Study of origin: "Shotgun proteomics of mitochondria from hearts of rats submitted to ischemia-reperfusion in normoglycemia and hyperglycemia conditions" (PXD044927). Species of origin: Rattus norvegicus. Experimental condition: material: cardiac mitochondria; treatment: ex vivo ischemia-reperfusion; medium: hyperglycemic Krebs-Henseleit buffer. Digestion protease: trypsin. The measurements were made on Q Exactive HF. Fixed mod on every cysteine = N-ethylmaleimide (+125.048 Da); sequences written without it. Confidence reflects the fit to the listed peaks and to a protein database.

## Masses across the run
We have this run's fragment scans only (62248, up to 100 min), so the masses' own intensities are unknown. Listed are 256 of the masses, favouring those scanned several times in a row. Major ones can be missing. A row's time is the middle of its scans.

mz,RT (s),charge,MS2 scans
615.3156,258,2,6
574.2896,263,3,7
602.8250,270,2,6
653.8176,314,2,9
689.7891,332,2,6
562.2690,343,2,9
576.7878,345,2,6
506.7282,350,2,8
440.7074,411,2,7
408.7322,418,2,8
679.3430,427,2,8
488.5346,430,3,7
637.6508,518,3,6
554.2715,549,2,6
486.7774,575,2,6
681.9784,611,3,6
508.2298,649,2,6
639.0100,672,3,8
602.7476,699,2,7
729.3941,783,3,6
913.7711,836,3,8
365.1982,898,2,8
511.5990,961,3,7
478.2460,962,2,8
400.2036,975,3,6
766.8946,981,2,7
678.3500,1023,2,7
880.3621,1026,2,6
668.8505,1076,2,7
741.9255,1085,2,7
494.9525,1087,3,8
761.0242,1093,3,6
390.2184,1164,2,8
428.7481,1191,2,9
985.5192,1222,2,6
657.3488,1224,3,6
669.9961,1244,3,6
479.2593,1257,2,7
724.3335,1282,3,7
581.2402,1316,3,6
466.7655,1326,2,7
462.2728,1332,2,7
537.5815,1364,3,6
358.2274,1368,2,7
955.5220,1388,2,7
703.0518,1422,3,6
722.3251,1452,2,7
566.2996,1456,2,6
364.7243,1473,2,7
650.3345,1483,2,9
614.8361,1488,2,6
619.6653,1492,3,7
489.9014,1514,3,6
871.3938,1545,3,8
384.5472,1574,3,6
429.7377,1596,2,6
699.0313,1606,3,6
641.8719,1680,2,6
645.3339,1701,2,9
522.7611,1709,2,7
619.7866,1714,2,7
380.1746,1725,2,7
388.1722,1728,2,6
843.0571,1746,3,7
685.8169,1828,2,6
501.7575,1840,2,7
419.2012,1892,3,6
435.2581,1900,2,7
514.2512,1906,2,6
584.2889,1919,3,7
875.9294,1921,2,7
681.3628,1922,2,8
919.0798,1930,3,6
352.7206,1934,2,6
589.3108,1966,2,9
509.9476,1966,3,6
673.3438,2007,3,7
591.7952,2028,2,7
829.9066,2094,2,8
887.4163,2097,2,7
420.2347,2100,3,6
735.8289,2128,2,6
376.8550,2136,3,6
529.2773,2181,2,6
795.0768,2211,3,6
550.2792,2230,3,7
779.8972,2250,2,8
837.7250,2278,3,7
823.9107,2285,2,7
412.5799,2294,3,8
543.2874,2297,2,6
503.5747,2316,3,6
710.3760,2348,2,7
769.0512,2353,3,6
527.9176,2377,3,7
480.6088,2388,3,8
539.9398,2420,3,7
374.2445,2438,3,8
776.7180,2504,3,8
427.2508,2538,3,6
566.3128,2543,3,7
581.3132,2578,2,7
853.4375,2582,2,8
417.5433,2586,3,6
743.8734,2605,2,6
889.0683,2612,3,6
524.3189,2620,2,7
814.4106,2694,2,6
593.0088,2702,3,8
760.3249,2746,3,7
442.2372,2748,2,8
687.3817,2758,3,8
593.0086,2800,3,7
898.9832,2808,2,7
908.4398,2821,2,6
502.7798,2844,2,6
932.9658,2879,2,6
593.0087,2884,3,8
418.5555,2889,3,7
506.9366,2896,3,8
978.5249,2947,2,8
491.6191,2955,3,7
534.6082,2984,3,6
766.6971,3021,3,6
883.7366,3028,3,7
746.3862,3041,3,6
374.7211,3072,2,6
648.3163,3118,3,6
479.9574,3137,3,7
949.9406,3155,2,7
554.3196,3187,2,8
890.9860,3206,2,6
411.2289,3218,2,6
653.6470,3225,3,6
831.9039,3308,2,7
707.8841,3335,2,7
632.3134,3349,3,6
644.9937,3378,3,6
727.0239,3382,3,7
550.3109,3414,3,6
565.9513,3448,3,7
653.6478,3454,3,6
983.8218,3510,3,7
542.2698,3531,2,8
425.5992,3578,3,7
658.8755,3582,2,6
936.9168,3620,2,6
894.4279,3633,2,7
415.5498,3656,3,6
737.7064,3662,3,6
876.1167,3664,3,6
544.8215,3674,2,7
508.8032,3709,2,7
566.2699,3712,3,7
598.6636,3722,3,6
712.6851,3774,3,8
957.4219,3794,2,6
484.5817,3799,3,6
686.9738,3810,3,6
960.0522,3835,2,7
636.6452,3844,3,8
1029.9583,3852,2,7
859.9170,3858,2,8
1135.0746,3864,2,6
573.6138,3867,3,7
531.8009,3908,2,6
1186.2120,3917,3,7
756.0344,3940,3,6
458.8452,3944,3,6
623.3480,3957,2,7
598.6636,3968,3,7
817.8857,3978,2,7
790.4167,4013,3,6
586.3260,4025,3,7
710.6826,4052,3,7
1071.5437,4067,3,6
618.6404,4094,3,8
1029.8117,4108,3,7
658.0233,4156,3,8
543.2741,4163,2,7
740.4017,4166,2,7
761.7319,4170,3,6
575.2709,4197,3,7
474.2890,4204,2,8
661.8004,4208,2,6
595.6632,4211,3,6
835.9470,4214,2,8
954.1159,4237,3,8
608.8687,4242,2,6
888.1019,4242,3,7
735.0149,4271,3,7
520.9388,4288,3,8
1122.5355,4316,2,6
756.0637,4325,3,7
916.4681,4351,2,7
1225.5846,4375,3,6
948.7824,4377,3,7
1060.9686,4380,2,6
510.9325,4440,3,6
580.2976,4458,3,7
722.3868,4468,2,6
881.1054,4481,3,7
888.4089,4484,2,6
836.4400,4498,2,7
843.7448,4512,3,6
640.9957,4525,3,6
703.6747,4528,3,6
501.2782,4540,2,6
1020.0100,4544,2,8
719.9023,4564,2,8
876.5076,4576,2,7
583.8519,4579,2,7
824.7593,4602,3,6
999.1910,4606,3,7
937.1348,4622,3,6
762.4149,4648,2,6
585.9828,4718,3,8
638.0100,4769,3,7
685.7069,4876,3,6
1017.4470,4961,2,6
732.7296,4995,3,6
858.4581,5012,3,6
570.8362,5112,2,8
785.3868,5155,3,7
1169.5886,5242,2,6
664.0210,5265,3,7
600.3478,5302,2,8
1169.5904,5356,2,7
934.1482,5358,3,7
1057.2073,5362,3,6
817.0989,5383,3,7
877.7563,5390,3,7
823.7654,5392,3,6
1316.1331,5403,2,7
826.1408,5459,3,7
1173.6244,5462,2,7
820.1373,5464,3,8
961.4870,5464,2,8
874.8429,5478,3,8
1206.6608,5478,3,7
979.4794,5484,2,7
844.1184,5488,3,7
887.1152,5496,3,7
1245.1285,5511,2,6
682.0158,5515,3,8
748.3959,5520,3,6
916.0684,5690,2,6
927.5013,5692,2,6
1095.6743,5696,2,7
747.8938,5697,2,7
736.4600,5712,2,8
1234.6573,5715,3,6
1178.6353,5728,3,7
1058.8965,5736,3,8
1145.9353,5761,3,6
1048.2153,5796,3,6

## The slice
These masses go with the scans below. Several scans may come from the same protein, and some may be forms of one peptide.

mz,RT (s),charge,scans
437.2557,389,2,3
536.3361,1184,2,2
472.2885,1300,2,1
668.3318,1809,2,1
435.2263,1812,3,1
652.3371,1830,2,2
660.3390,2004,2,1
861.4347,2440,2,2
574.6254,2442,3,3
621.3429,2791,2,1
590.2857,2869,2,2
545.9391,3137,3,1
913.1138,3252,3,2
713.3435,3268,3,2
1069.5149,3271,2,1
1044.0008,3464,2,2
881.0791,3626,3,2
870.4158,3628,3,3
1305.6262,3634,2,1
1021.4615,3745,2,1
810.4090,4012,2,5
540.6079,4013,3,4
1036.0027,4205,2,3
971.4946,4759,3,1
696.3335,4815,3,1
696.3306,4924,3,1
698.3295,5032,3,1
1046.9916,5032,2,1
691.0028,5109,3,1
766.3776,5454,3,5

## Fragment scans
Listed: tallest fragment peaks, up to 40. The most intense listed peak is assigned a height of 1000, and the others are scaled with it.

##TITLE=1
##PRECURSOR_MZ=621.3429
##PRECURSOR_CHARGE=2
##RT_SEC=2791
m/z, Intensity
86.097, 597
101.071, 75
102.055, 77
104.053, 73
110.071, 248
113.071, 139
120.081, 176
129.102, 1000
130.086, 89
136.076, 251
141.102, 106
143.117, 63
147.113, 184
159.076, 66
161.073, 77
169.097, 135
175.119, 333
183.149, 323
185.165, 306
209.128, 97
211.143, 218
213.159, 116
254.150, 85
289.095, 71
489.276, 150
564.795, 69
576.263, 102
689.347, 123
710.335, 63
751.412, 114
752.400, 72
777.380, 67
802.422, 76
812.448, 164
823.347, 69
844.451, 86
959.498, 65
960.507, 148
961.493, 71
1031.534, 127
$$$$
Best match: LPASALLGEENK
Reliability: 99%
Peaks accounted for:
  129.102 y_1-H2O
  86.097 immonium L/I
  183.149 a_2
  211.143 b_2
  147.113 y_1
  960.507 y_9
  1031.534 y_10
  689.347 y_6
  576.263 y_5
  130.086 y_1-NH3
  102.055 immonium E
  802.422 y_7
  564.795 y_11++

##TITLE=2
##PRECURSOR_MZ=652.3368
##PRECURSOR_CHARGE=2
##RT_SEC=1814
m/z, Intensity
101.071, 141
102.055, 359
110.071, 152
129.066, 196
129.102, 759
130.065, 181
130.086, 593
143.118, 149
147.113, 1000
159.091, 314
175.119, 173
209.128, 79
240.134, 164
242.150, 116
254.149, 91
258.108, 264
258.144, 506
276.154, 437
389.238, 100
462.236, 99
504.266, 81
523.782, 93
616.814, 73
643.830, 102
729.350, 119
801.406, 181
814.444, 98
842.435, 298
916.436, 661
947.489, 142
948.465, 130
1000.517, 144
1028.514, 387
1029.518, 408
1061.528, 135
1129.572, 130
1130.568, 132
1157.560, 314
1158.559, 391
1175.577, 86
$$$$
Best match: AGEVSRELWEK
Reliability: 99%
Peaks accounted for:
  147.113 y_1
  129.102 y_1-H2O
  130.086 y_1-NH3
  258.144 y_2-H2O
  276.154 y_2
  1029.518 b_9 13C
  1158.559 b_10 13C
  1028.514 b_9
  102.055 immonium E
  1157.560 b_10
  159.091 immonium W
  842.435 b_8
  258.108 b_3
  129.066 b_2
  1000.517 a_9
  947.489 y_7
  101.071 a_2
  729.350 b_7
  462.236 y_3
  814.444 a_8
  523.782 y_8++
  616.814 y_10++

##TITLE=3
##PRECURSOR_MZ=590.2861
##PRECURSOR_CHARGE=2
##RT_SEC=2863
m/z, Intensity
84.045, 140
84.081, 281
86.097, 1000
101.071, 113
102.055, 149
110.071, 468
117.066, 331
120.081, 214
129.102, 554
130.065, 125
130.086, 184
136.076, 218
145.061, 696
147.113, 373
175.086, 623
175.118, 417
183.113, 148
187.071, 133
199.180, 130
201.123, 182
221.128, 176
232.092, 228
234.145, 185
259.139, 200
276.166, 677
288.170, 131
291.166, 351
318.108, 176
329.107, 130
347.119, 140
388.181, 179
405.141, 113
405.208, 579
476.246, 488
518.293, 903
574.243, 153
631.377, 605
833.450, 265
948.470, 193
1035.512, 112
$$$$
Best match: SGSDW[Oxidation]ILNGSK
Reliability: 90%
Peaks accounted for:
  86.097 immonium L/I
  518.293 y_5
  145.061 b_2
  631.377 y_6
  405.208 y_4
  129.102 y_1-H2O
  147.113 y_1
  291.166 y_3
  117.066 a_2
  84.081 immonium K-NH3
  833.450 y_7
  232.092 b_3
  948.470 y_8
  234.145 y_2
  130.086 y_1-NH3
  388.181 y_4-NH3
  318.108 internal DW[Oxidation]
  347.119 b_4
  329.107 b_4-H2O
  405.141 internal SDW[Oxidation]
  1035.512 y_9

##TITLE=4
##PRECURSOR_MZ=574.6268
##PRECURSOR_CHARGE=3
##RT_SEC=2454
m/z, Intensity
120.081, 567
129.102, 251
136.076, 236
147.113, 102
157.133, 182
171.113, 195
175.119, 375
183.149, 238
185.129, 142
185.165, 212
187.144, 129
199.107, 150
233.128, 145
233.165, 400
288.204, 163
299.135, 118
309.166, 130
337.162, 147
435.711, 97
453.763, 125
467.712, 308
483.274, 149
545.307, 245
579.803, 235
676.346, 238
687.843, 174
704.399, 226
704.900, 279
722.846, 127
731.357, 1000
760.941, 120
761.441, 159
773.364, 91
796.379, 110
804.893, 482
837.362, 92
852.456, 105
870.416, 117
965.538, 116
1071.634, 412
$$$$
Best match: IFSSEHDIFRESVR
Reliability: 90%
Peaks accounted for:
  731.357 y_12++
  120.081 immonium F
  804.893 y_13++
  233.165 a_2
  175.119 y_1
  579.803 y_9++
  687.843 y_11++
  722.846 y_12-NH3++
  453.763 y_7++
  796.379 y_13-NH3++

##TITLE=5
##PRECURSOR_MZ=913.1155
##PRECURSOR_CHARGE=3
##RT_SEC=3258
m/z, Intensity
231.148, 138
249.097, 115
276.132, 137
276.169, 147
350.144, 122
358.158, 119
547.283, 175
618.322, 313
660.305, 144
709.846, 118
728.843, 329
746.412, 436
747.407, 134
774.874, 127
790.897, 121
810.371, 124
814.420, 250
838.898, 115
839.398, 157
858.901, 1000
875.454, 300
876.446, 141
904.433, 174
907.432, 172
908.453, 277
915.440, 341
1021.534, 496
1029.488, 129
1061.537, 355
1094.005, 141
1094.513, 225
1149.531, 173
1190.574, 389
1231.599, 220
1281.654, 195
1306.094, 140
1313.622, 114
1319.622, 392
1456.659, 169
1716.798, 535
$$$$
Best match: KFFQEEVIPYHEEWEKAGEVSR
Reliability: 99%
Peaks accounted for:
  858.901 y_14++
  1716.798 y_14
  1021.534 b_8
  746.412 y_7
  1319.622 y_11
  1190.574 y_10
  1061.537 y_9
  915.440 y_15++
  728.843 y_12++
  618.322 y_6
  875.454 y_8
  908.453 b_7
  1094.513 y_18++ 13C
  1231.599 y_20++
  1281.654 b_10
  547.283 y_5
  1149.531 y_19-NH3++
  907.432 precursor-NH3+++
  1456.659 y_12
  839.398 b_13++ 13C
  276.169 b_2
  660.305 y_11++
  1094.005 y_18++
  276.132 internal FQ
  1029.488 y_17++
  810.371 y_13++
  358.158 internal EEV
  709.846 b_11++
  838.898 b_13++

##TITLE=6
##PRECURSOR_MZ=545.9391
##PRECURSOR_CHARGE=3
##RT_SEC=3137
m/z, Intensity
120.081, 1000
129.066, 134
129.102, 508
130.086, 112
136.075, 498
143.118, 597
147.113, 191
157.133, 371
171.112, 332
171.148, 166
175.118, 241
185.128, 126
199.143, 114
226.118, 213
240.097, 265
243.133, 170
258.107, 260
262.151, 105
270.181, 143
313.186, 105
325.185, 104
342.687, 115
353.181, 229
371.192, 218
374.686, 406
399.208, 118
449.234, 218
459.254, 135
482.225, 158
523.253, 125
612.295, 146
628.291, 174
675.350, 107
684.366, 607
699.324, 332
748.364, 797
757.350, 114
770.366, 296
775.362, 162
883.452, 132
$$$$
Best match: EQIEQFIPQM[Oxidation]TAGK
Reliability: 99%
Peaks accounted for:
  120.081 immonium F
  748.364 y_7
  684.366 y_7-CH4SO
  129.102 y_1-H2O
  374.686 y_7++
  240.097 b_2-H2O
  258.107 b_2
  353.181 b_3-H2O
  371.192 b_3
  226.118 internal PQ
  147.113 y_1
  628.291 b_5
  243.133 internal IE
  775.362 b_6
  482.225 b_4-H2O
  459.254 y_5-CH4SO
  129.066 internal AG
  523.253 y_5
  342.687 y_7-CH4SO++
  757.350 b_6-H2O
  130.086 y_1-NH3
Further peaks fit a co-eluting peptide: AVVVNAAQLASYSQSK (3+), giving b_2 171.112, b_3 270.181, y_4 449.234, y_5 612.295, y_6 699.324, y_7 770.366, y_8 883.452

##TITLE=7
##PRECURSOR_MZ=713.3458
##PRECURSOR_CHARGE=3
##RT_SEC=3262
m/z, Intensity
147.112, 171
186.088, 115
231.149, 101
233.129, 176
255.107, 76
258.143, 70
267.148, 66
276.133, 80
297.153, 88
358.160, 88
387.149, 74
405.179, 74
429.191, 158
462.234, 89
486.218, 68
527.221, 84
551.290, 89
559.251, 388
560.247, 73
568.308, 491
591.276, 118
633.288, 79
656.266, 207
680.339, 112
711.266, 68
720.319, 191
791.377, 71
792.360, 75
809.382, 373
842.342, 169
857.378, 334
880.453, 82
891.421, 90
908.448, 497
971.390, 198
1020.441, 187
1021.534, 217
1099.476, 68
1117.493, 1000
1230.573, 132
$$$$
Against scan 5, the neutral mass is about 599.31 Da lighter. The peaks in common include that scan's b_7 and b_8. Shifted by that mass, divided by the ion's charge: that scan's y_9 to 462.234 (y_3 here), y_10 to 591.276 (y_4 here), y_11 to 720.319 (y_5 here), y_12++ to 429.191 (y_6++ here), y_14 to 1117.493 (y_8 here).
Best match: KFFQEEVIPYHEEWEK
Reliability: 99%
Peaks accounted for:
  1117.493 y_8
  908.448 b_7
  559.251 y_8++
  809.382 b_6
  857.378 y_6
  1021.534 b_8
  656.266 internal PYHEE
  720.319 y_5
  1020.441 y_7
  147.112 y_1
  842.342 internal PYHEEW
  429.191 y_6++
  1230.573 y_9
  591.276 y_4
  680.339 b_5
  891.421 b_7-NH3
  462.234 y_3
  358.160 internal EEV
  527.221 internal PYHE
  880.453 a_7
  276.133 internal FQ
  792.360 b_6-NH3
  405.179 internal FQE
  387.149 internal QEE
  791.377 b_6-H2O
  258.143 y_2-H2O
  1099.476 y_8-H2O
  486.218 internal QEEV
  267.148 b_4-H2O++

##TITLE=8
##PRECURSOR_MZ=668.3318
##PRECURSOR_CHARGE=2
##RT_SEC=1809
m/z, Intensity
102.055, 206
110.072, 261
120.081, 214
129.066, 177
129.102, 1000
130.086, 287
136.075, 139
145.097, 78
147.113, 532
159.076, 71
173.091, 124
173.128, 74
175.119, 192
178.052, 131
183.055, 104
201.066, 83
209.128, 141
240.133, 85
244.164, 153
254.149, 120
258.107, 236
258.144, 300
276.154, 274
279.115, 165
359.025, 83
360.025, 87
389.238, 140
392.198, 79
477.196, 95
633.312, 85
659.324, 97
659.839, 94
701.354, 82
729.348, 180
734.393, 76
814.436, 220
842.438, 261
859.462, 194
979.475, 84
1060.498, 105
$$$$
Relative to scan 2, the neutral mass is about 31.99 Da heavier. Shared peaks include scan 2's b_2, b_3, b_7, b_8, y_1 and y_2. Moved by the same mass: scan 2's b_9 to 1060.498, y_7 to 979.475.
Best match: AGEVSRELW[Dioxidation]EK
Reliability: 90%
Peaks accounted for:
  129.102 y_1-H2O
  147.113 y_1
  258.144 y_2-H2O
  130.086 y_1-NH3
  276.154 y_2
  842.438 b_8
  258.107 b_3
  814.436 a_8
  102.055 immonium E
  729.348 b_7
  129.066 b_2
  1060.498 b_9
  659.324 precursor-H2O++
  477.196 y_3-NH3
  979.475 y_7
  701.354 a_7

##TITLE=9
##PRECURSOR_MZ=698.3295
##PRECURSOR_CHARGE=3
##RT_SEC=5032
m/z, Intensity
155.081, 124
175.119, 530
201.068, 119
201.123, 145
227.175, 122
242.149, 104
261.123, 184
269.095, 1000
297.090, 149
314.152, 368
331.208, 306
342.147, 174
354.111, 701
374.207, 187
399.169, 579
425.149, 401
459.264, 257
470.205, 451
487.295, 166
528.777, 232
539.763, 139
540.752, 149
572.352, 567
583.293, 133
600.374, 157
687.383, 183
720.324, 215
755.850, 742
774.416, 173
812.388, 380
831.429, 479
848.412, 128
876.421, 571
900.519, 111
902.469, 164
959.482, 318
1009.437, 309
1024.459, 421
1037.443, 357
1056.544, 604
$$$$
Best match: CIGAIAMTEPGAGSDLQGVR + a sodium ion in place of a proton (+21.982 Da) (site open)
Reliability: 90%
Peaks accounted for:
  755.850 y_15++
  1056.544 y_11
  399.169 b_3
  876.421 y_18++
  572.352 y_5
  175.119 y_1
  831.429 y_8
  470.205 b_4
  812.388 y_16++
  314.152 a_2
  1037.443 b_9
  959.482 y_10
  331.208 y_3
  459.264 y_4
  528.777 y_11++
  720.324 y_14++
  687.383 y_6
  342.147 b_2
  774.416 y_7
  902.469 y_9
  583.293 b_5
  155.081 internal PG
  201.068 a_1
  242.149 internal LQ

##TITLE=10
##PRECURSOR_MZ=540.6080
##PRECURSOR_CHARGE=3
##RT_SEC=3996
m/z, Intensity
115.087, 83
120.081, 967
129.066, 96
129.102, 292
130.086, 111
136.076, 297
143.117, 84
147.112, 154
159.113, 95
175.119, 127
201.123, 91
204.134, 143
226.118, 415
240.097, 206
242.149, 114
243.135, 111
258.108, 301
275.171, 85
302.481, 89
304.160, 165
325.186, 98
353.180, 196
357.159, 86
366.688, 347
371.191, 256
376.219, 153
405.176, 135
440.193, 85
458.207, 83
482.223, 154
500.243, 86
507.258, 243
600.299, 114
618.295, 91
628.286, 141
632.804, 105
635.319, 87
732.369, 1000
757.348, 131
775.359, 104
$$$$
Relative to scan 6, this peptide measures about 15.99 Da lighter. Recurring here: scan 6's b_2, b_3, b_5, b_6 and y_1. Moved by the same mass, divided by the ion's charge: scan 6's y_5 to 507.258, y_7 to 732.369, y_7++ to 366.688.
Best match: EQIEQFIPQMTAGK
Reliability: 99%
Peaks accounted for:
  732.369 y_7
  120.081 immonium F
  226.118 internal PQ
  366.688 y_7++
  258.108 b_2
  129.102 y_1-H2O
  371.191 b_3
  507.258 y_5
  240.097 b_2-H2O
  353.180 b_3-H2O
  147.112 y_1
  482.223 b_4-H2O
  376.219 y_4
  204.134 y_2
  628.286 b_5
  405.176 internal EQF
  757.348 b_6-H2O
  600.299 a_5
  242.149 internal QI
  243.135 internal IE
  130.086 y_1-NH3
  775.359 b_6
  129.066 internal AG
  618.295 y_6-NH3
  635.319 y_6
  357.159 internal PQM
  275.171 y_3
  458.207 internal PQMT

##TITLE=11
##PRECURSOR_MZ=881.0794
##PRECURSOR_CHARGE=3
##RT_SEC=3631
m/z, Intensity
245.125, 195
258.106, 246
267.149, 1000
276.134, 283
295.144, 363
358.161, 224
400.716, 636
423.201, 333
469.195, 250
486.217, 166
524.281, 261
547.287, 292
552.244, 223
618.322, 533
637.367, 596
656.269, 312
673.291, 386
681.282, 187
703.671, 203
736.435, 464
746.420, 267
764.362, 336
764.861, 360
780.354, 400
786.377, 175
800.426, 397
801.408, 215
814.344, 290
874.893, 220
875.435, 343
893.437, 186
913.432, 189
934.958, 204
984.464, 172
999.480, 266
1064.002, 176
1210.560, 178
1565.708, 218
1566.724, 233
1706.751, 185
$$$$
Best match: FFQEEVIPYHEEW[Dioxidation]EKAGEVSR
Reliability: 35%
Peaks accounted for:
  267.149 a_2
  618.322 y_6
  780.354 b_6
  295.144 b_2
  875.435 b_7-H2O
  423.201 b_3
  656.269 internal PYHEE
  547.287 y_5
  746.420 y_7
  258.106 internal AGE
  358.161 internal EEV
  552.244 b_4
  874.893 y_14++
  245.125 y_2-NH3
  681.282 b_5
  893.437 b_7
  486.217 internal QEEV

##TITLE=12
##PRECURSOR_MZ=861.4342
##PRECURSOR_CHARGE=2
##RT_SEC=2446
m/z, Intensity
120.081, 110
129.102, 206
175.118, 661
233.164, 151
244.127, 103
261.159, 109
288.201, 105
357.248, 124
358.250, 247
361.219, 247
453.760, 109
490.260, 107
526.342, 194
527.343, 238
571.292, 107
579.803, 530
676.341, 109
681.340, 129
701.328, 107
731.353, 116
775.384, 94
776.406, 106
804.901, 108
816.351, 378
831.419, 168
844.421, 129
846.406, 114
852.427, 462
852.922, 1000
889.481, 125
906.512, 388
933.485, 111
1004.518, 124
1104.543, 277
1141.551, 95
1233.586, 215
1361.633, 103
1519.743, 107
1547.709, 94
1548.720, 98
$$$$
Same neutral mass as scan 4, at another charge and at about the same time. Shared peaks include scan 4's y_1, y_7++, y_9++ and y_12++.
Best match: IFSSEHDIFRESVR
Reliability: 99%
Peaks accounted for:
  852.922 precursor-NH3++
  175.118 y_1
  579.803 y_9++
  852.427 precursor-H2O++
  906.512 y_7
  816.351 b_7
  361.219 y_3
  233.164 a_2
  889.481 y_7-NH3
  1004.518 y_8-NH3
  731.353 y_12++
  120.081 immonium F
  261.159 b_2
  453.760 y_7++
  571.292 y_9-NH3++
  490.260 y_4
  701.328 b_6
  776.406 y_6-NH3
  1361.633 b_11

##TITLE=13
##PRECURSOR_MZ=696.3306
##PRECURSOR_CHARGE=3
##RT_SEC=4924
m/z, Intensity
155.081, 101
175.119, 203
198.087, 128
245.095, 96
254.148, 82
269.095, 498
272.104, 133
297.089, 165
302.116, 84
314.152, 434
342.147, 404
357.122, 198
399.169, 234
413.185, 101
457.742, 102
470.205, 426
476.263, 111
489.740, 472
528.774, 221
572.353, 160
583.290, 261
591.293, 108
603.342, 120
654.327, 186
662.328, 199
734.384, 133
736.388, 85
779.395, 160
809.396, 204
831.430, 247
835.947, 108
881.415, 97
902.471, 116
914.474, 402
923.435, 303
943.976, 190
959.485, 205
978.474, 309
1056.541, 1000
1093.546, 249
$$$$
Against scan 9, this peptide measures about 6.00 Da lighter. The peaks in common include that scan's b_5, y_1, y_5, y_8, y_9, y_10, y_11 and y_11++. Shifted by that mass, divided by the ion's charge: scan 9's y_16++ to 809.396.
Best match: CIGAIAM[Oxidation]TEPGAGSDLQGVR
Reliability: 90%
Peaks accounted for:
  1056.541 y_11
  314.152 a_2
  470.205 b_4
  342.147 b_2
  583.290 b_5
  831.430 y_8
  399.169 b_3
  528.774 y_11++
  959.485 y_10
  809.396 y_16++
  175.119 y_1
  654.327 b_6
  572.353 y_5
  902.471 y_9
  155.081 internal PG
Further peaks fit a co-eluting peptide: CLAPM[Oxidation]MSEVIR (2+), giving b_3 413.185, y_5 603.342, y_6 734.384, y_7 881.415, y_8 978.474

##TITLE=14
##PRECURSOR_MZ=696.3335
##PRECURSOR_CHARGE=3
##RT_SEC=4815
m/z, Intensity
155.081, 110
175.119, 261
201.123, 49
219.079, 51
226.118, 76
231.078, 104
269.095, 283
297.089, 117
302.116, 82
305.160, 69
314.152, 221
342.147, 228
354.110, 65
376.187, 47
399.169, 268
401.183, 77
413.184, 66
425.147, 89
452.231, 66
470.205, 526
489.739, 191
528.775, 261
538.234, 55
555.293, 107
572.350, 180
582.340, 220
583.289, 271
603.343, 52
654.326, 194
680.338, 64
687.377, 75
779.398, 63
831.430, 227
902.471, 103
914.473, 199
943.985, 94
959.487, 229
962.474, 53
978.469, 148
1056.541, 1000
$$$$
The same precursor as scan 13, but 2 min earlier. Shared peaks include that scan's b_6, y_1, y_5, y_8, y_9, y_10, y_11 and y_11++.
Best match: CIGAIAM[Oxidation]TEPGAGSDLQGVR
Reliability: 99%
Peaks accounted for:
  1056.541 y_11
  470.205 b_4
  583.289 b_5
  399.169 b_3
  528.775 y_11++
  175.119 y_1
  959.487 y_10
  342.147 b_2
  831.430 y_8
  314.152 a_2
  654.326 b_6
  572.350 y_5
  155.081 internal PG
  555.293 a_5
  902.471 y_9
  226.118 internal PGA
  687.377 y_6
  219.079 internal AM[Oxidation]

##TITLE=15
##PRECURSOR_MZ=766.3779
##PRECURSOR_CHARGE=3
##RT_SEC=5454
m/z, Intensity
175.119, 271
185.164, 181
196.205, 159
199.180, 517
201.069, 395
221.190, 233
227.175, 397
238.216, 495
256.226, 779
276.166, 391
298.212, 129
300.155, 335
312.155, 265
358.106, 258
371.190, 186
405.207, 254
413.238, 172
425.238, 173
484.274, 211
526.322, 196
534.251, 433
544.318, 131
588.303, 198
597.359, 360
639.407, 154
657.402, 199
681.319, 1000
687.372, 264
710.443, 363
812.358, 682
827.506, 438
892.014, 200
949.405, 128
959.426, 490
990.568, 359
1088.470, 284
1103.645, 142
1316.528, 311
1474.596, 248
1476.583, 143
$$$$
Best match: LLIADLAISACEFMFEETR
Reliability: 99%
Peaks accounted for:
  681.319 y_5
  812.358 y_6
  199.180 a_2
  959.426 y_7
  534.251 y_4
  227.175 b_2
  276.166 y_2
  710.443 b_7
  300.155 internal IAD
  1316.528 y_9
  1088.470 y_8
  175.119 y_1
  358.106 internal CE
  405.207 y_3
  1474.596 y_11
  526.322 b_5
  371.190 internal ADLA
  413.238 internal LIAD
  639.407 b_6
  298.212 internal LIA

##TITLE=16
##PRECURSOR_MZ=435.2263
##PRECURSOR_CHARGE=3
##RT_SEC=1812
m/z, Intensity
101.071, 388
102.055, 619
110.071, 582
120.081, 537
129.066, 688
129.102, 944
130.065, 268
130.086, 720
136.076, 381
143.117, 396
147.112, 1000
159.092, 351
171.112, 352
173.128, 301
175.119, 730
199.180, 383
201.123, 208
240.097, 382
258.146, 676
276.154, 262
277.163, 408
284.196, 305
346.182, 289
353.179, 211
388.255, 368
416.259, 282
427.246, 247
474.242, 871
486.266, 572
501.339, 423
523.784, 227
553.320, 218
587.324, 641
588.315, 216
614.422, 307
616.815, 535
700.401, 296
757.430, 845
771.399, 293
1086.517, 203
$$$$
Same neutral mass as scan 2, in a different charge state and at about the same time. The peaks in common include that scan's b_2, y_1, y_2, y_8++ and y_10++.
Best match: AGEVSRELWEK
Reliability: 99%
Peaks accounted for:
  147.112 y_1
  129.102 y_1-H2O
  130.086 y_1-NH3
  129.066 b_2
  258.146 y_2-H2O
  102.055 immonium E
  486.266 internal SREL
  616.815 y_10++
  101.071 a_2
  240.097 b_3-H2O
  159.092 immonium W
  276.154 y_2
  523.784 y_8++
Further peaks fit a co-eluting peptide: IGLIQGNR (2+), giving b_2 171.112, y_1 175.119, b_3 284.196, y_3 346.182, y_4 474.242, y_5 587.324, y_7 757.430

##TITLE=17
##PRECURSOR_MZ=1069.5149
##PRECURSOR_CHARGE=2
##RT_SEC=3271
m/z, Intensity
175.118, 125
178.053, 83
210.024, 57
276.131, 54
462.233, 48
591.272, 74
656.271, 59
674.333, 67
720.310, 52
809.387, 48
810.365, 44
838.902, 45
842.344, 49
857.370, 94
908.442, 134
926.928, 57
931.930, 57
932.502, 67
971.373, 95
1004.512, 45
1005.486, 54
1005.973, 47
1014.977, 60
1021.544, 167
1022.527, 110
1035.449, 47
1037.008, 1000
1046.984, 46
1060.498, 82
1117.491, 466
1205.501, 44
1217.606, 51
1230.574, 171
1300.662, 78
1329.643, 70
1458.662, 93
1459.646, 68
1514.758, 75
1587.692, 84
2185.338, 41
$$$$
Same neutral mass as scan 7, in a different charge state and at about the same time. Recurring here: scan 7's b_7, b_8, y_3, y_4, y_5, y_6, y_8 and y_9.
Best match: KFFQEEVIPYHEEWEK
Reliability: 99%
Peaks accounted for:
  1117.491 y_8
  1230.574 y_9
  1021.544 b_8
  908.442 b_7
  857.370 y_6
  1458.662 y_11
  1060.498 precursor-H2O++
  591.272 y_4
  1329.643 y_10
  931.930 b_14++
  276.131 internal FQ
  1005.486 y_15++
  720.310 y_5
  842.344 internal PYHEEW
  809.387 b_6
  462.233 y_3
  838.902 b_13++
  1004.512 b_8-NH3

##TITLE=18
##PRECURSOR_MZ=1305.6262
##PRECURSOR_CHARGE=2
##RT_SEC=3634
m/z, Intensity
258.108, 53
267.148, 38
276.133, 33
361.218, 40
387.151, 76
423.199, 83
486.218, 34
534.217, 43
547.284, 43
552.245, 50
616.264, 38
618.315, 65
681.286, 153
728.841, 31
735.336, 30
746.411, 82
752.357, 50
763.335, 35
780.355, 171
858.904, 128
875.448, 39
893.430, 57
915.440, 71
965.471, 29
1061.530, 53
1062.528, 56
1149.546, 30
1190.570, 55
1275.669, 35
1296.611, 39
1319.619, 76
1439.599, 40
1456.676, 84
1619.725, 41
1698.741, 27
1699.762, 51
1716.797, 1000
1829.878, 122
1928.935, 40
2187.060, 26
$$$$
Best match: FFQEEVIPYHEEWEKAGEVSR at M+1
Reliability: 99%
Peaks accounted for:
  1716.797 y_14
  780.355 b_6
  681.286 b_5
  858.904 y_14++
  1829.878 y_15
  1456.676 y_12
  423.199 b_3
  746.411 y_7
  387.151 internal QEE
  1319.619 y_11
  915.440 y_15++
  618.315 y_6
  893.430 b_7
  1062.528 y_9 13C
  1190.570 y_10
  258.108 internal QE
  1061.530 y_9
  1699.762 y_14-NH3
  552.245 b_4
  752.357 a_6
  534.217 internal FQEE
  547.284 y_5
  1619.725 y_13
  1928.935 y_16
  361.218 y_3
  875.448 y_8
  1296.611 precursor-NH3++
  267.148 a_2
  763.335 b_6-NH3
  486.218 internal QEEV
  276.133 internal FQ
  728.841 y_12++
  1149.546 y_19-NH3++
  2187.060 y_18

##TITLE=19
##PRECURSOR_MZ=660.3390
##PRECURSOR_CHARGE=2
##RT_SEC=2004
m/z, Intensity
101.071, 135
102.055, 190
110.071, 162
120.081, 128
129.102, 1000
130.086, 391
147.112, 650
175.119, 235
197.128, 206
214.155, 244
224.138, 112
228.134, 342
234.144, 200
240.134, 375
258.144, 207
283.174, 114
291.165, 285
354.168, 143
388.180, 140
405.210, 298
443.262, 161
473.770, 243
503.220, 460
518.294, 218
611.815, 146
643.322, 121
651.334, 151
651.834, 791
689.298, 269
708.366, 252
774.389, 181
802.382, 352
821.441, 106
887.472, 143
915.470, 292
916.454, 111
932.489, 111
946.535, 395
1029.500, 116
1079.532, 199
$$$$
Relative to scan 3, the neutral mass is about 140.11 Da heavier. The peaks in common include that scan's y_1, y_2, y_3, y_4 and y_5.
Best match: RSGSDWILNGSK
Reliability: 99%
Peaks accounted for:
  129.102 y_1-H2O
  651.834 precursor-NH3++
  147.112 y_1
  503.220 b_5
  130.086 y_1-NH3
  802.382 b_7
  228.134 internal LN
  405.210 y_4
  915.470 b_8
  291.165 y_3
  689.298 b_6
  518.294 y_5
  234.144 y_2
  774.389 a_7
  651.334 precursor-H2O++
  887.472 a_8
  388.180 y_4-NH3
  1029.500 b_9
  932.489 y_8

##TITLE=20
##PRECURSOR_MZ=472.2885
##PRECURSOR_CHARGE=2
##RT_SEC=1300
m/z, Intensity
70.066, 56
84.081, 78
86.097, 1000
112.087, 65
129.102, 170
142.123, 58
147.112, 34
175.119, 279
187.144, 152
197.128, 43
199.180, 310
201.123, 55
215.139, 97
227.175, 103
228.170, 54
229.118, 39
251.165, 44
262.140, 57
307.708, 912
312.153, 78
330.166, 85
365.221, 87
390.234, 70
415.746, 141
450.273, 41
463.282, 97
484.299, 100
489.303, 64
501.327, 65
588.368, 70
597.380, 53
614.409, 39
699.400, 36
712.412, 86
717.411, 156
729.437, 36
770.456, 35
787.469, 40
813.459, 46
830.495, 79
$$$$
Best match: LTDIGIRR
Reliability: 99%
Peaks accounted for:
  86.097 immonium L/I
  307.708 y_5++
  175.119 y_1
  187.144 a_2
  415.746 y_7++
  484.299 y_4-NH3
  463.282 precursor-H2O++
  215.139 b_2
  365.221 y_6++
  712.412 y_6-NH3
  330.166 b_3
  312.153 b_3-H2O
  112.087 immonium R-NH3
  501.327 y_4
  201.123 internal DI-CO
  597.380 y_5-NH3
  813.459 y_7-NH3
  251.165 y_4++
  197.128 b_2-H2O
  614.409 y_5
  229.118 internal DI
  729.437 y_6
Further peaks fit a co-eluting peptide: ILEVVKDK (2+), giving y_1 147.112, b_2 227.175, y_2 262.140, y_3 390.234, y_4 489.303, y_5 588.368, y_6 717.411, y_7 830.495

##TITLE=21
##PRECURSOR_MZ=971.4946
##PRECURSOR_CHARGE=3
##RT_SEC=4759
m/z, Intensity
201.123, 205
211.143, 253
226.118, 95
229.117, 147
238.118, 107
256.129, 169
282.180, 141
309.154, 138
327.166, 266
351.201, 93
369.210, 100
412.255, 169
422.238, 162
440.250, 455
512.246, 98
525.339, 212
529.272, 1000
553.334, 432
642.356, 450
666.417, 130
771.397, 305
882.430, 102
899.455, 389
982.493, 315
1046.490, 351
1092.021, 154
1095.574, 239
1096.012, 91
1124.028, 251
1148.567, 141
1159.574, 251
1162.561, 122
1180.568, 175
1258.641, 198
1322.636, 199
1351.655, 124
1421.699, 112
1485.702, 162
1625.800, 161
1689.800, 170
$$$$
Best match: LPASALLGEENKGFYYLM[Oxidation]QELPQER
Reliability: 90%
Peaks accounted for:
  529.272 y_4
  440.250 b_5
  642.356 y_5
  553.334 b_6
  899.455 y_7
  1046.490 y_8
  982.493 y_8-CH4SO
  771.397 y_6
  327.166 internal PASA
  211.143 b_2
  1124.028 y_18++
  1159.574 y_9
  1095.574 b_11
  525.339 a_6
  1322.636 y_10
  1258.641 y_10-CH4SO
  1180.568 y_19++
  1689.800 y_13
  412.255 a_5
  256.129 internal PAS
  422.238 b_5-H2O
  1485.702 y_11
  1625.800 y_13-CH4SO
  1092.021 y_18-CH4SO++
  1148.567 y_19-CH4SO++
  282.180 b_3
  666.417 b_7
  1351.655 y_23++
  1421.699 y_11-CH4SO
  238.118 internal PAS-H2O
  882.430 y_7-NH3
  369.210 b_4
  512.246 y_4-NH3
  226.118 internal PQ
  351.201 b_4-H2O

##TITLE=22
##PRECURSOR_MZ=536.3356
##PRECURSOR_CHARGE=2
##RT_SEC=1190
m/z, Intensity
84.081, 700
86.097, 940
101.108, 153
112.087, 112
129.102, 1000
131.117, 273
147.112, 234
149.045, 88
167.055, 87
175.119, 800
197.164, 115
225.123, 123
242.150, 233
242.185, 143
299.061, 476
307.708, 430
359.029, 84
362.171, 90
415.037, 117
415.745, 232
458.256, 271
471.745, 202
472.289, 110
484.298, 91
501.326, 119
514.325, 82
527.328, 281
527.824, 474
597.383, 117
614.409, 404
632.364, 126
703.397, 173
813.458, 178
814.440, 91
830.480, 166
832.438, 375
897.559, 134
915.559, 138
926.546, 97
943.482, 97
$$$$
Compared with scan 20, this peptide measures about 128.09 Da heavier. Recurring here: that scan's y_1, y_4, y_5, y_5++ and y_7++. Shifted by that mass: scan 20's b_3 to 458.256 (b_4 here).
Best match: KLTDIGIRR
Reliability: 99%
Peaks accounted for:
  86.097 immonium L/I
  175.119 y_1
  84.081 immonium K-NH3
  527.824 precursor-NH3++
  307.708 y_5++
  614.409 y_5
  527.328 precursor-H2O++
  458.256 b_4
  415.745 y_7++
  813.458 y_7-NH3
  830.480 y_7
  101.108 a_1
  242.185 b_2
  897.559 b_8
  501.326 y_4
  597.383 y_5-NH3
  112.087 immonium R-NH3
  472.289 y_8++
  926.546 y_8-NH3
  484.298 y_4-NH3

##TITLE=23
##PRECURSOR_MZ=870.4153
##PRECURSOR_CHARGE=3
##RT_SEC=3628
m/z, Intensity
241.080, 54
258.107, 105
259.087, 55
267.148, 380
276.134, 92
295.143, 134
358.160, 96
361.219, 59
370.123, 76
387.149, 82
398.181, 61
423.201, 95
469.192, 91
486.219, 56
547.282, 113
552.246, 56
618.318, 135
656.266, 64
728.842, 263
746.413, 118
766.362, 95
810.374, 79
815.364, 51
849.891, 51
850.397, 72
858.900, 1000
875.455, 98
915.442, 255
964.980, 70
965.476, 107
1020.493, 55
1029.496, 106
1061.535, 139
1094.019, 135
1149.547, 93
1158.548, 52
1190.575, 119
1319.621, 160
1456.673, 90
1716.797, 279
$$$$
Relative to scan 5, the neutral mass is about 128.10 Da lighter. Recurring here: that scan's y_12, y_12++, y_13++, y_14, y_14++, y_15++, y_17++ and y_18++.
Best match: FFQEEVIPYHEEWEKAGEVSR
Reliability: 99%
Peaks accounted for:
  858.900 y_14++
  267.148 a_2
  1716.797 y_14
  728.842 y_12++
  915.442 y_15++
  1319.621 y_11
  1061.535 y_9
  1094.019 y_18++
  618.318 y_6
  295.143 b_2
  1190.575 y_10
  746.413 y_7
  547.282 y_5
  965.476 y_16++ 13C
  1029.496 y_17++
  258.107 internal QE
  875.455 y_8
  358.160 internal EEV
  423.201 b_3
  276.134 internal FQ
  1456.673 y_12
  387.149 internal QEE
  810.374 y_13++
  850.397 y_14-H2O++ 13C
  964.980 y_16++
  656.266 internal PYHEE
  398.181 internal PYH
  361.219 y_3
  486.219 internal QEEV
  552.246 b_4
  1020.493 y_17-H2O++
  849.891 y_14-H2O++

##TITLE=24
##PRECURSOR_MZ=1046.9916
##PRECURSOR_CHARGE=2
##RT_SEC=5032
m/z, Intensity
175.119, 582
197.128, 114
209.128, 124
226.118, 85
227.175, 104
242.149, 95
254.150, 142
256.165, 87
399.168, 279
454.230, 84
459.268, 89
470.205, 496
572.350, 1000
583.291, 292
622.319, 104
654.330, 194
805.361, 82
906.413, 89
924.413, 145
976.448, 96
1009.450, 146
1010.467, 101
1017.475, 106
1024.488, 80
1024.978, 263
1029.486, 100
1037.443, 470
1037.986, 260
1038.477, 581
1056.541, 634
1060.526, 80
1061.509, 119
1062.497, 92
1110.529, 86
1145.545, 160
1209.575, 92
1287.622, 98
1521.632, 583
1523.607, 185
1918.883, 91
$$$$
Best match: CIGAIAMTEPGAGSDLQGVR with a sodium ion in place of a proton (+21.982 Da) (unlocalised)
Reliability: 40%
Peaks accounted for:
  572.350 y_5
  1056.541 y_11
  1521.632 b_15
  175.119 y_1
  1038.477 precursor-NH3++
  470.205 b_4
  1037.443 b_9
  583.291 b_5
  399.168 b_3
  1037.986 precursor-H2O++
  654.330 b_6
  1009.450 a_9
  242.149 internal LQ
  1918.883 b_19
  459.268 y_4
  256.165 internal AIA
  226.118 internal PGA

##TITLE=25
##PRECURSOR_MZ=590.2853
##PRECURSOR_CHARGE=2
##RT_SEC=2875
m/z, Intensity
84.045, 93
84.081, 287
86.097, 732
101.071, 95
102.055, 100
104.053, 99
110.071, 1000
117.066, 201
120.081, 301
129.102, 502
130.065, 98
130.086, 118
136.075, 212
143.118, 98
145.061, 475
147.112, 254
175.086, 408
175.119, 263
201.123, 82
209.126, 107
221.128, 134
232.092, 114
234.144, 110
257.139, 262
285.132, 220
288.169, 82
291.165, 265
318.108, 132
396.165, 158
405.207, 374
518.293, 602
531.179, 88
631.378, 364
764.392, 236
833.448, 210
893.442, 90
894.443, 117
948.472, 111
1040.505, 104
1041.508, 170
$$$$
The same precursor as scan 3 and at about the same time. Shared peaks include scan 3's y_1, y_2, y_3, y_4, y_5, y_6, y_7 and y_8.
Best match: SGSDW[Oxidation]ILNGSK
Reliability: 90%
Peaks accounted for:
  86.097 immonium L/I
  518.293 y_5
  129.102 y_1-H2O
  145.061 b_2
  405.207 y_4
  631.378 y_6
  84.081 immonium K-NH3
  291.165 y_3
  147.112 y_1
  833.448 y_7
  117.066 a_2
  318.108 internal DW[Oxidation]
  130.086 y_1-NH3
  232.092 b_3
  948.472 y_8
  234.144 y_2
  531.179 b_5-H2O

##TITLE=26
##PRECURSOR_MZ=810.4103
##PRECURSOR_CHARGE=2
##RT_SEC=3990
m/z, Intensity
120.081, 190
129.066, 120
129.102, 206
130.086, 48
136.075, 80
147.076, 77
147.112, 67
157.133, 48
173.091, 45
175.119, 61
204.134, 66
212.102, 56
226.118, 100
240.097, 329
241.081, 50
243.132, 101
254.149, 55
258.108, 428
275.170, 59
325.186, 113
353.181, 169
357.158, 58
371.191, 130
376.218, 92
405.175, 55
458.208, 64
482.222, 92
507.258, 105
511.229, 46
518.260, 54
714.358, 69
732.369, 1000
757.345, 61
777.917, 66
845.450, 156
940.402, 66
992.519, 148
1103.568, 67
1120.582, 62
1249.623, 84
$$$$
Same neutral mass as scan 10, at another charge and at about the same time. The peaks in common include that scan's b_2, b_3, y_1, y_2, y_3, y_4, y_5 and y_7.
Best match: EQIEQFIPQMTAGK
Reliability: 99%
Peaks accounted for:
  732.369 y_7
  258.108 b_2
  240.097 b_2-H2O
  129.102 y_1-H2O
  120.081 immonium F
  353.181 b_3-H2O
  845.450 y_8
  992.519 y_9
  371.191 b_3
  129.066 internal AG
  507.258 y_5
  243.132 internal IE
  226.118 internal PQ
  376.218 y_4
  482.222 b_4-H2O
  1249.623 y_11
  714.358 y_7-H2O
  147.112 y_1
  204.134 y_2
  458.208 internal PQMT
  1120.582 y_10
  757.345 b_6-H2O
  275.170 y_3
  357.158 internal PQM
  405.175 internal EQF
  518.260 internal IEQF
  241.081 b_2-NH3
  130.086 y_1-NH3
  173.091 internal TA

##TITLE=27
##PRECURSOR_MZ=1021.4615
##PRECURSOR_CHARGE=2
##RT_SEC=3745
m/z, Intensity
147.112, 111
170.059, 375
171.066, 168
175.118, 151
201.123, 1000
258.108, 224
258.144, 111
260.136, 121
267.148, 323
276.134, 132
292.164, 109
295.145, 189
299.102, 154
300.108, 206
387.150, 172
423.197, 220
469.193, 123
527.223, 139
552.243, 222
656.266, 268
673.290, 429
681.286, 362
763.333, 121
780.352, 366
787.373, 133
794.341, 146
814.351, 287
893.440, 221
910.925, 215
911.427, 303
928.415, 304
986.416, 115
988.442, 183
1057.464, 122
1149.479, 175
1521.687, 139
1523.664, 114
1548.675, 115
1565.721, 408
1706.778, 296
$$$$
Compared with scan 23, this peptide measures about 567.32 Da lighter. The peaks in common include scan 23's b_2, b_3 and b_4. Moved by the same mass: scan 23's y_14 to 1149.479 (y_8 here).
Best match: FFQEEVIPYHEEW[Dioxidation]EK
Reliability: 90%
Peaks accounted for:
  780.352 b_6
  681.286 b_5
  267.148 a_2
  656.266 internal PYHEE
  552.243 b_4
  893.440 b_7
  423.197 b_3
  295.145 b_2
  1149.479 y_8
  387.150 internal QEE
  527.223 internal PYHE
  763.333 b_6-NH3
  1548.675 b_12
  147.112 y_1
  258.144 y_2-H2O

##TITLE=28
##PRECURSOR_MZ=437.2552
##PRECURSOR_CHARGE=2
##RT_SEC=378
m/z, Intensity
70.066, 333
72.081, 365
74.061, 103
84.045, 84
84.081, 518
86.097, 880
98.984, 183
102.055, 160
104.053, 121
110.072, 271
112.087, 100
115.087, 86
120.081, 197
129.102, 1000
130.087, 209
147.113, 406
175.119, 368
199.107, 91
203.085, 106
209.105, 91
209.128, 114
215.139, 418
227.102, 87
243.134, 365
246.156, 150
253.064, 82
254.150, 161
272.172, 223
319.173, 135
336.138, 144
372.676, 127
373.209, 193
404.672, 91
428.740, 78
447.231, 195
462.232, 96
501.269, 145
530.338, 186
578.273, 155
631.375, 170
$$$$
Best match: LETPSAKK
Reliability: 90%
Peaks accounted for:
  129.102 y_1-H2O
  86.097 immonium L/I
  84.081 immonium K-NH3
  215.139 a_2
  147.113 y_1
  243.134 b_2
  70.066 immonium P
  130.087 y_1-NH3
  530.338 y_5
  631.375 y_6
  102.055 immonium E
  74.061 immonium T
  84.045 immonium E-H2O
  428.740 precursor-NH3++

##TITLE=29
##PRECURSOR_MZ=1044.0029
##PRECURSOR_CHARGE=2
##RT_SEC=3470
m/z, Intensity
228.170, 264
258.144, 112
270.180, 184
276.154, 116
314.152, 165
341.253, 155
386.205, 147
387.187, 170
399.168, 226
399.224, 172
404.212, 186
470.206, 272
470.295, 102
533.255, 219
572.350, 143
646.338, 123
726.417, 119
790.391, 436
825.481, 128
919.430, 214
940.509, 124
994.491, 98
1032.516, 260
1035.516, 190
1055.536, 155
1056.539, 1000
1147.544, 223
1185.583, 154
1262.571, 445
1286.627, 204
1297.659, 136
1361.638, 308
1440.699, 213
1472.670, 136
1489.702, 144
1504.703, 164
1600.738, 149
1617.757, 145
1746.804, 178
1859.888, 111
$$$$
Same neutral mass as scan 14, at another charge, but 22 min earlier. The peaks in common include scan 14's b_3, b_4, y_5 and y_11.
Best match: CIGAIAM[Oxidation]TEPGAGSDLQGVR
Reliability: 90%
Peaks accounted for:
  1056.539 y_11
  470.206 b_4
  399.168 b_3
  1440.699 y_15-CH4SO
  1286.627 y_13
  314.152 a_2
  1504.703 y_15
  1185.583 y_12
  572.350 y_5
Further peaks fit a co-eluting peptide: VKLEQQVDDLEGSLEQEK (2+), giving b_2 228.170, y_2 276.154, b_3 341.253, y_3 404.212, b_4 470.295, y_4 533.255, y_5 646.338, b_6 726.417, y_7 790.391, b_7 825.481, y_8 919.430, b_8 940.509, y_9 1032.516, b_9 1055.536, y_10 1147.544, y_11 1262.571, b_11 1297.659, y_12 1361.638, y_13 1489.702, y_14 1617.757, y_15 1746.804, y_16 1859.888

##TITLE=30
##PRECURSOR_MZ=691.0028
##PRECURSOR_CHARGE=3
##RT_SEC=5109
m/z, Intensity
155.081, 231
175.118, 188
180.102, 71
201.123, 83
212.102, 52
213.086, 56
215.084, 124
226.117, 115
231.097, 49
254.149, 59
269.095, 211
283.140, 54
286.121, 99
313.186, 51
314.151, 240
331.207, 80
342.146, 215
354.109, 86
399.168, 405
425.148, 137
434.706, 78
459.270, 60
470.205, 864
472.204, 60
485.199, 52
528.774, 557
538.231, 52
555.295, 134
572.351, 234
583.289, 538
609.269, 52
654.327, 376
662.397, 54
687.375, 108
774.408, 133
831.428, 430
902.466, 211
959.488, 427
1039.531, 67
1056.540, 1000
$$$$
Relative to scan 13, this peptide measures about 15.98 Da lighter. The peaks in common include scan 13's b_6, y_1, y_5, y_8, y_9, y_10, y_11 and y_11++.
Best match: CIGAIAMTEPGAGSDLQGVR
Reliability: 99%
Peaks accounted for:
  1056.540 y_11
  470.205 b_4
  528.774 y_11++
  583.289 b_5
  831.428 y_8
  959.488 y_10
  399.168 b_3
  654.327 b_6
  314.151 a_2
  572.351 y_5
  155.081 internal PG
  342.146 b_2
  902.466 y_9
  175.118 y_1
  555.295 a_5
  774.408 y_7
  226.117 internal PGA
  687.375 y_6
  331.207 y_3
  459.270 y_4
  213.086 internal TE-H2O
  283.140 internal PGAG
  485.199 internal PGAGSD
  313.186 internal GAIA
  231.097 internal TE

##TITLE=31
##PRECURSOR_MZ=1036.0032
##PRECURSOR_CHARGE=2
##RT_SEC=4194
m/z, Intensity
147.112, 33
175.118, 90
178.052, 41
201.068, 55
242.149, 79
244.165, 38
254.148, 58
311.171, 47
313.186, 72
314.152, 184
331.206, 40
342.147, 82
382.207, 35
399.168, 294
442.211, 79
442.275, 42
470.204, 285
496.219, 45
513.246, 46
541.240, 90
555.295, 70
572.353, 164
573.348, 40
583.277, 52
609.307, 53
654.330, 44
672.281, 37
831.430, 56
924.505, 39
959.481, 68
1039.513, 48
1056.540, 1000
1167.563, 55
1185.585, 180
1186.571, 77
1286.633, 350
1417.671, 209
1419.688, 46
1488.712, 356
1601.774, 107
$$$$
Same neutral mass as scan 30, in a different charge state, but 15 min earlier. Shared peaks include scan 30's b_4, b_6, y_1, y_3, y_5, y_8, y_10 and y_11.
Best match: CIGAIAMTEPGAGSDLQGVR
Reliability: 99%
Peaks accounted for:
  1056.540 y_11
  1488.712 y_15
  1286.633 y_13
  399.168 b_3
  470.204 b_4
  1417.671 y_14
  314.152 a_2
  1185.585 y_12
  572.353 y_5
  1601.774 y_16
  175.118 y_1
  342.147 b_2
  442.211 a_4
  242.149 internal LQ
  313.186 internal GAIA
  959.481 y_10
  831.430 y_8
  201.068 a_1
  1167.563 y_12-H2O
  1039.513 y_11-NH3
  654.330 b_6
  331.206 y_3

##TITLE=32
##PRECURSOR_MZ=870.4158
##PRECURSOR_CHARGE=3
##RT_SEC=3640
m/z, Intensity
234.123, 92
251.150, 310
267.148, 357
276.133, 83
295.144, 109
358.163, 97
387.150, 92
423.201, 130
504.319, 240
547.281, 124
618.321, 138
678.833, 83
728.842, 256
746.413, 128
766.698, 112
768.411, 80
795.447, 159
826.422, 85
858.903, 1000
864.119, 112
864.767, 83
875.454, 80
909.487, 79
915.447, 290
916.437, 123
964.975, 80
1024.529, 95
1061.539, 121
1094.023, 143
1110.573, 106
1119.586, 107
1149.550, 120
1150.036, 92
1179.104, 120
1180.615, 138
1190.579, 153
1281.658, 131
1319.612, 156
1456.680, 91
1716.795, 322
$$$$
The same precursor as scan 23 and at about the same time. Recurring here: that scan's y_11, y_12, y_12++, y_14, y_14++, y_15++, y_16++ and y_18++.
Best match: FFQEEVIPYHEEWEKAGEVSR
Reliability: 99%
Peaks accounted for:
  858.903 y_14++
  267.148 a_2
  1716.795 y_14
  915.447 y_15++
  728.842 y_12++
  1319.612 y_11
  1190.579 y_10
  1094.023 y_18++
  618.321 y_6
  423.201 b_3
  746.413 y_7
  547.281 y_5
  1061.539 y_9
  1149.550 y_19-NH3++
  295.144 b_2
  358.163 internal EEV
  387.150 internal QEE
  1456.680 y_12
  276.133 internal FQ
  964.975 y_16++
  875.454 y_8

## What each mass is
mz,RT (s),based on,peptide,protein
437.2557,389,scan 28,LETPSAKK,Acadl
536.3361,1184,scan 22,KLTDIGIRR,Acadl
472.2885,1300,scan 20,LTDIGIRR,Acadl
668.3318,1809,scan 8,AGEVSRELW[Dioxidation]EK,Acadl
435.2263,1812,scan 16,AGEVSRELWEK,Acadl
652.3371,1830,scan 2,AGEVSRELWEK,Acadl
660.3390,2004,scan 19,RSGSDWILNGSK,Acadl
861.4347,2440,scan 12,IFSSEHDIFRESVR,Acadl
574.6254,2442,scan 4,IFSSEHDIFRESVR,Acadl
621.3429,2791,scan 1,LPASALLGEENK,Acadl
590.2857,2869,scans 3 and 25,SGSDW[Oxidation]ILNGSK,Acadl
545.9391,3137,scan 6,EQIEQFIPQM[Oxidation]TAGK,Acadl
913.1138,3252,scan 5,KFFQEEVIPYHEEWEKAGEVSR,Acadl
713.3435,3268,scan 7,KFFQEEVIPYHEEWEK,Acadl
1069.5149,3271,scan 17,KFFQEEVIPYHEEWEK,Acadl
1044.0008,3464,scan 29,CIGAIAM[Oxidation]TEPGAGSDLQGVR,Acadl
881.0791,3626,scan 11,FFQEEVIPYHEEW[Dioxidation]EKAGEVSR (only a guess),"Acadl, if the peptide is right"
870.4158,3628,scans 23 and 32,FFQEEVIPYHEEWEKAGEVSR,Acadl
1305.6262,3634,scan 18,FFQEEVIPYHEEWEKAGEVSR at M+1,Acadl
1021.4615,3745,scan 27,FFQEEVIPYHEEW[Dioxidation]EK,Acadl
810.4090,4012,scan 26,EQIEQFIPQMTAGK,Acadl
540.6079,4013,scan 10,EQIEQFIPQMTAGK,Acadl
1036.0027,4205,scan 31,CIGAIAMTEPGAGSDLQGVR,Acadl
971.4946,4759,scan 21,LPASALLGEENKGFYYLM[Oxidation]QELPQER,Acadl
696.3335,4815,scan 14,CIGAIAM[Oxidation]TEPGAGSDLQGVR,Acadl
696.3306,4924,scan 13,CIGAIAM[Oxidation]TEPGAGSDLQGVR,Acadl
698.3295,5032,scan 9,CIGAIAMTEPGAGSDLQGVR + a sodium ion in place of a proton (+21.982 Da) (site open),Acadl
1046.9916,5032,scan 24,CIGAIAMTEPGAGSDLQGVR + a sodium ion in place of a proton (+21.982 Da) (site open) (only a guess),"Acadl, if the peptide is right"
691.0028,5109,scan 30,CIGAIAMTEPGAGSDLQGVR,Acadl
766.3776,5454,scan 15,LLIADLAISACEFMFEETR,Acadl

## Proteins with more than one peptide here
- Scans 1, 2, 3, 4, 5, 6, 7, 8, 9, 10, 12, 13, 14, 15, 16, 17, 18, 19, 20, 21, 22, 23, 25, 26, 27, 28, 29, 30, 31 and 32: 16 peptides of Long-chain specific acyl-CoA dehydrogenase, mitochondrial (Acadl, P15650). These scans cover residues 36-92, 152-185, 190-201 and 268-311 of its 430 residues. Scans 11 and 24 may belong here too.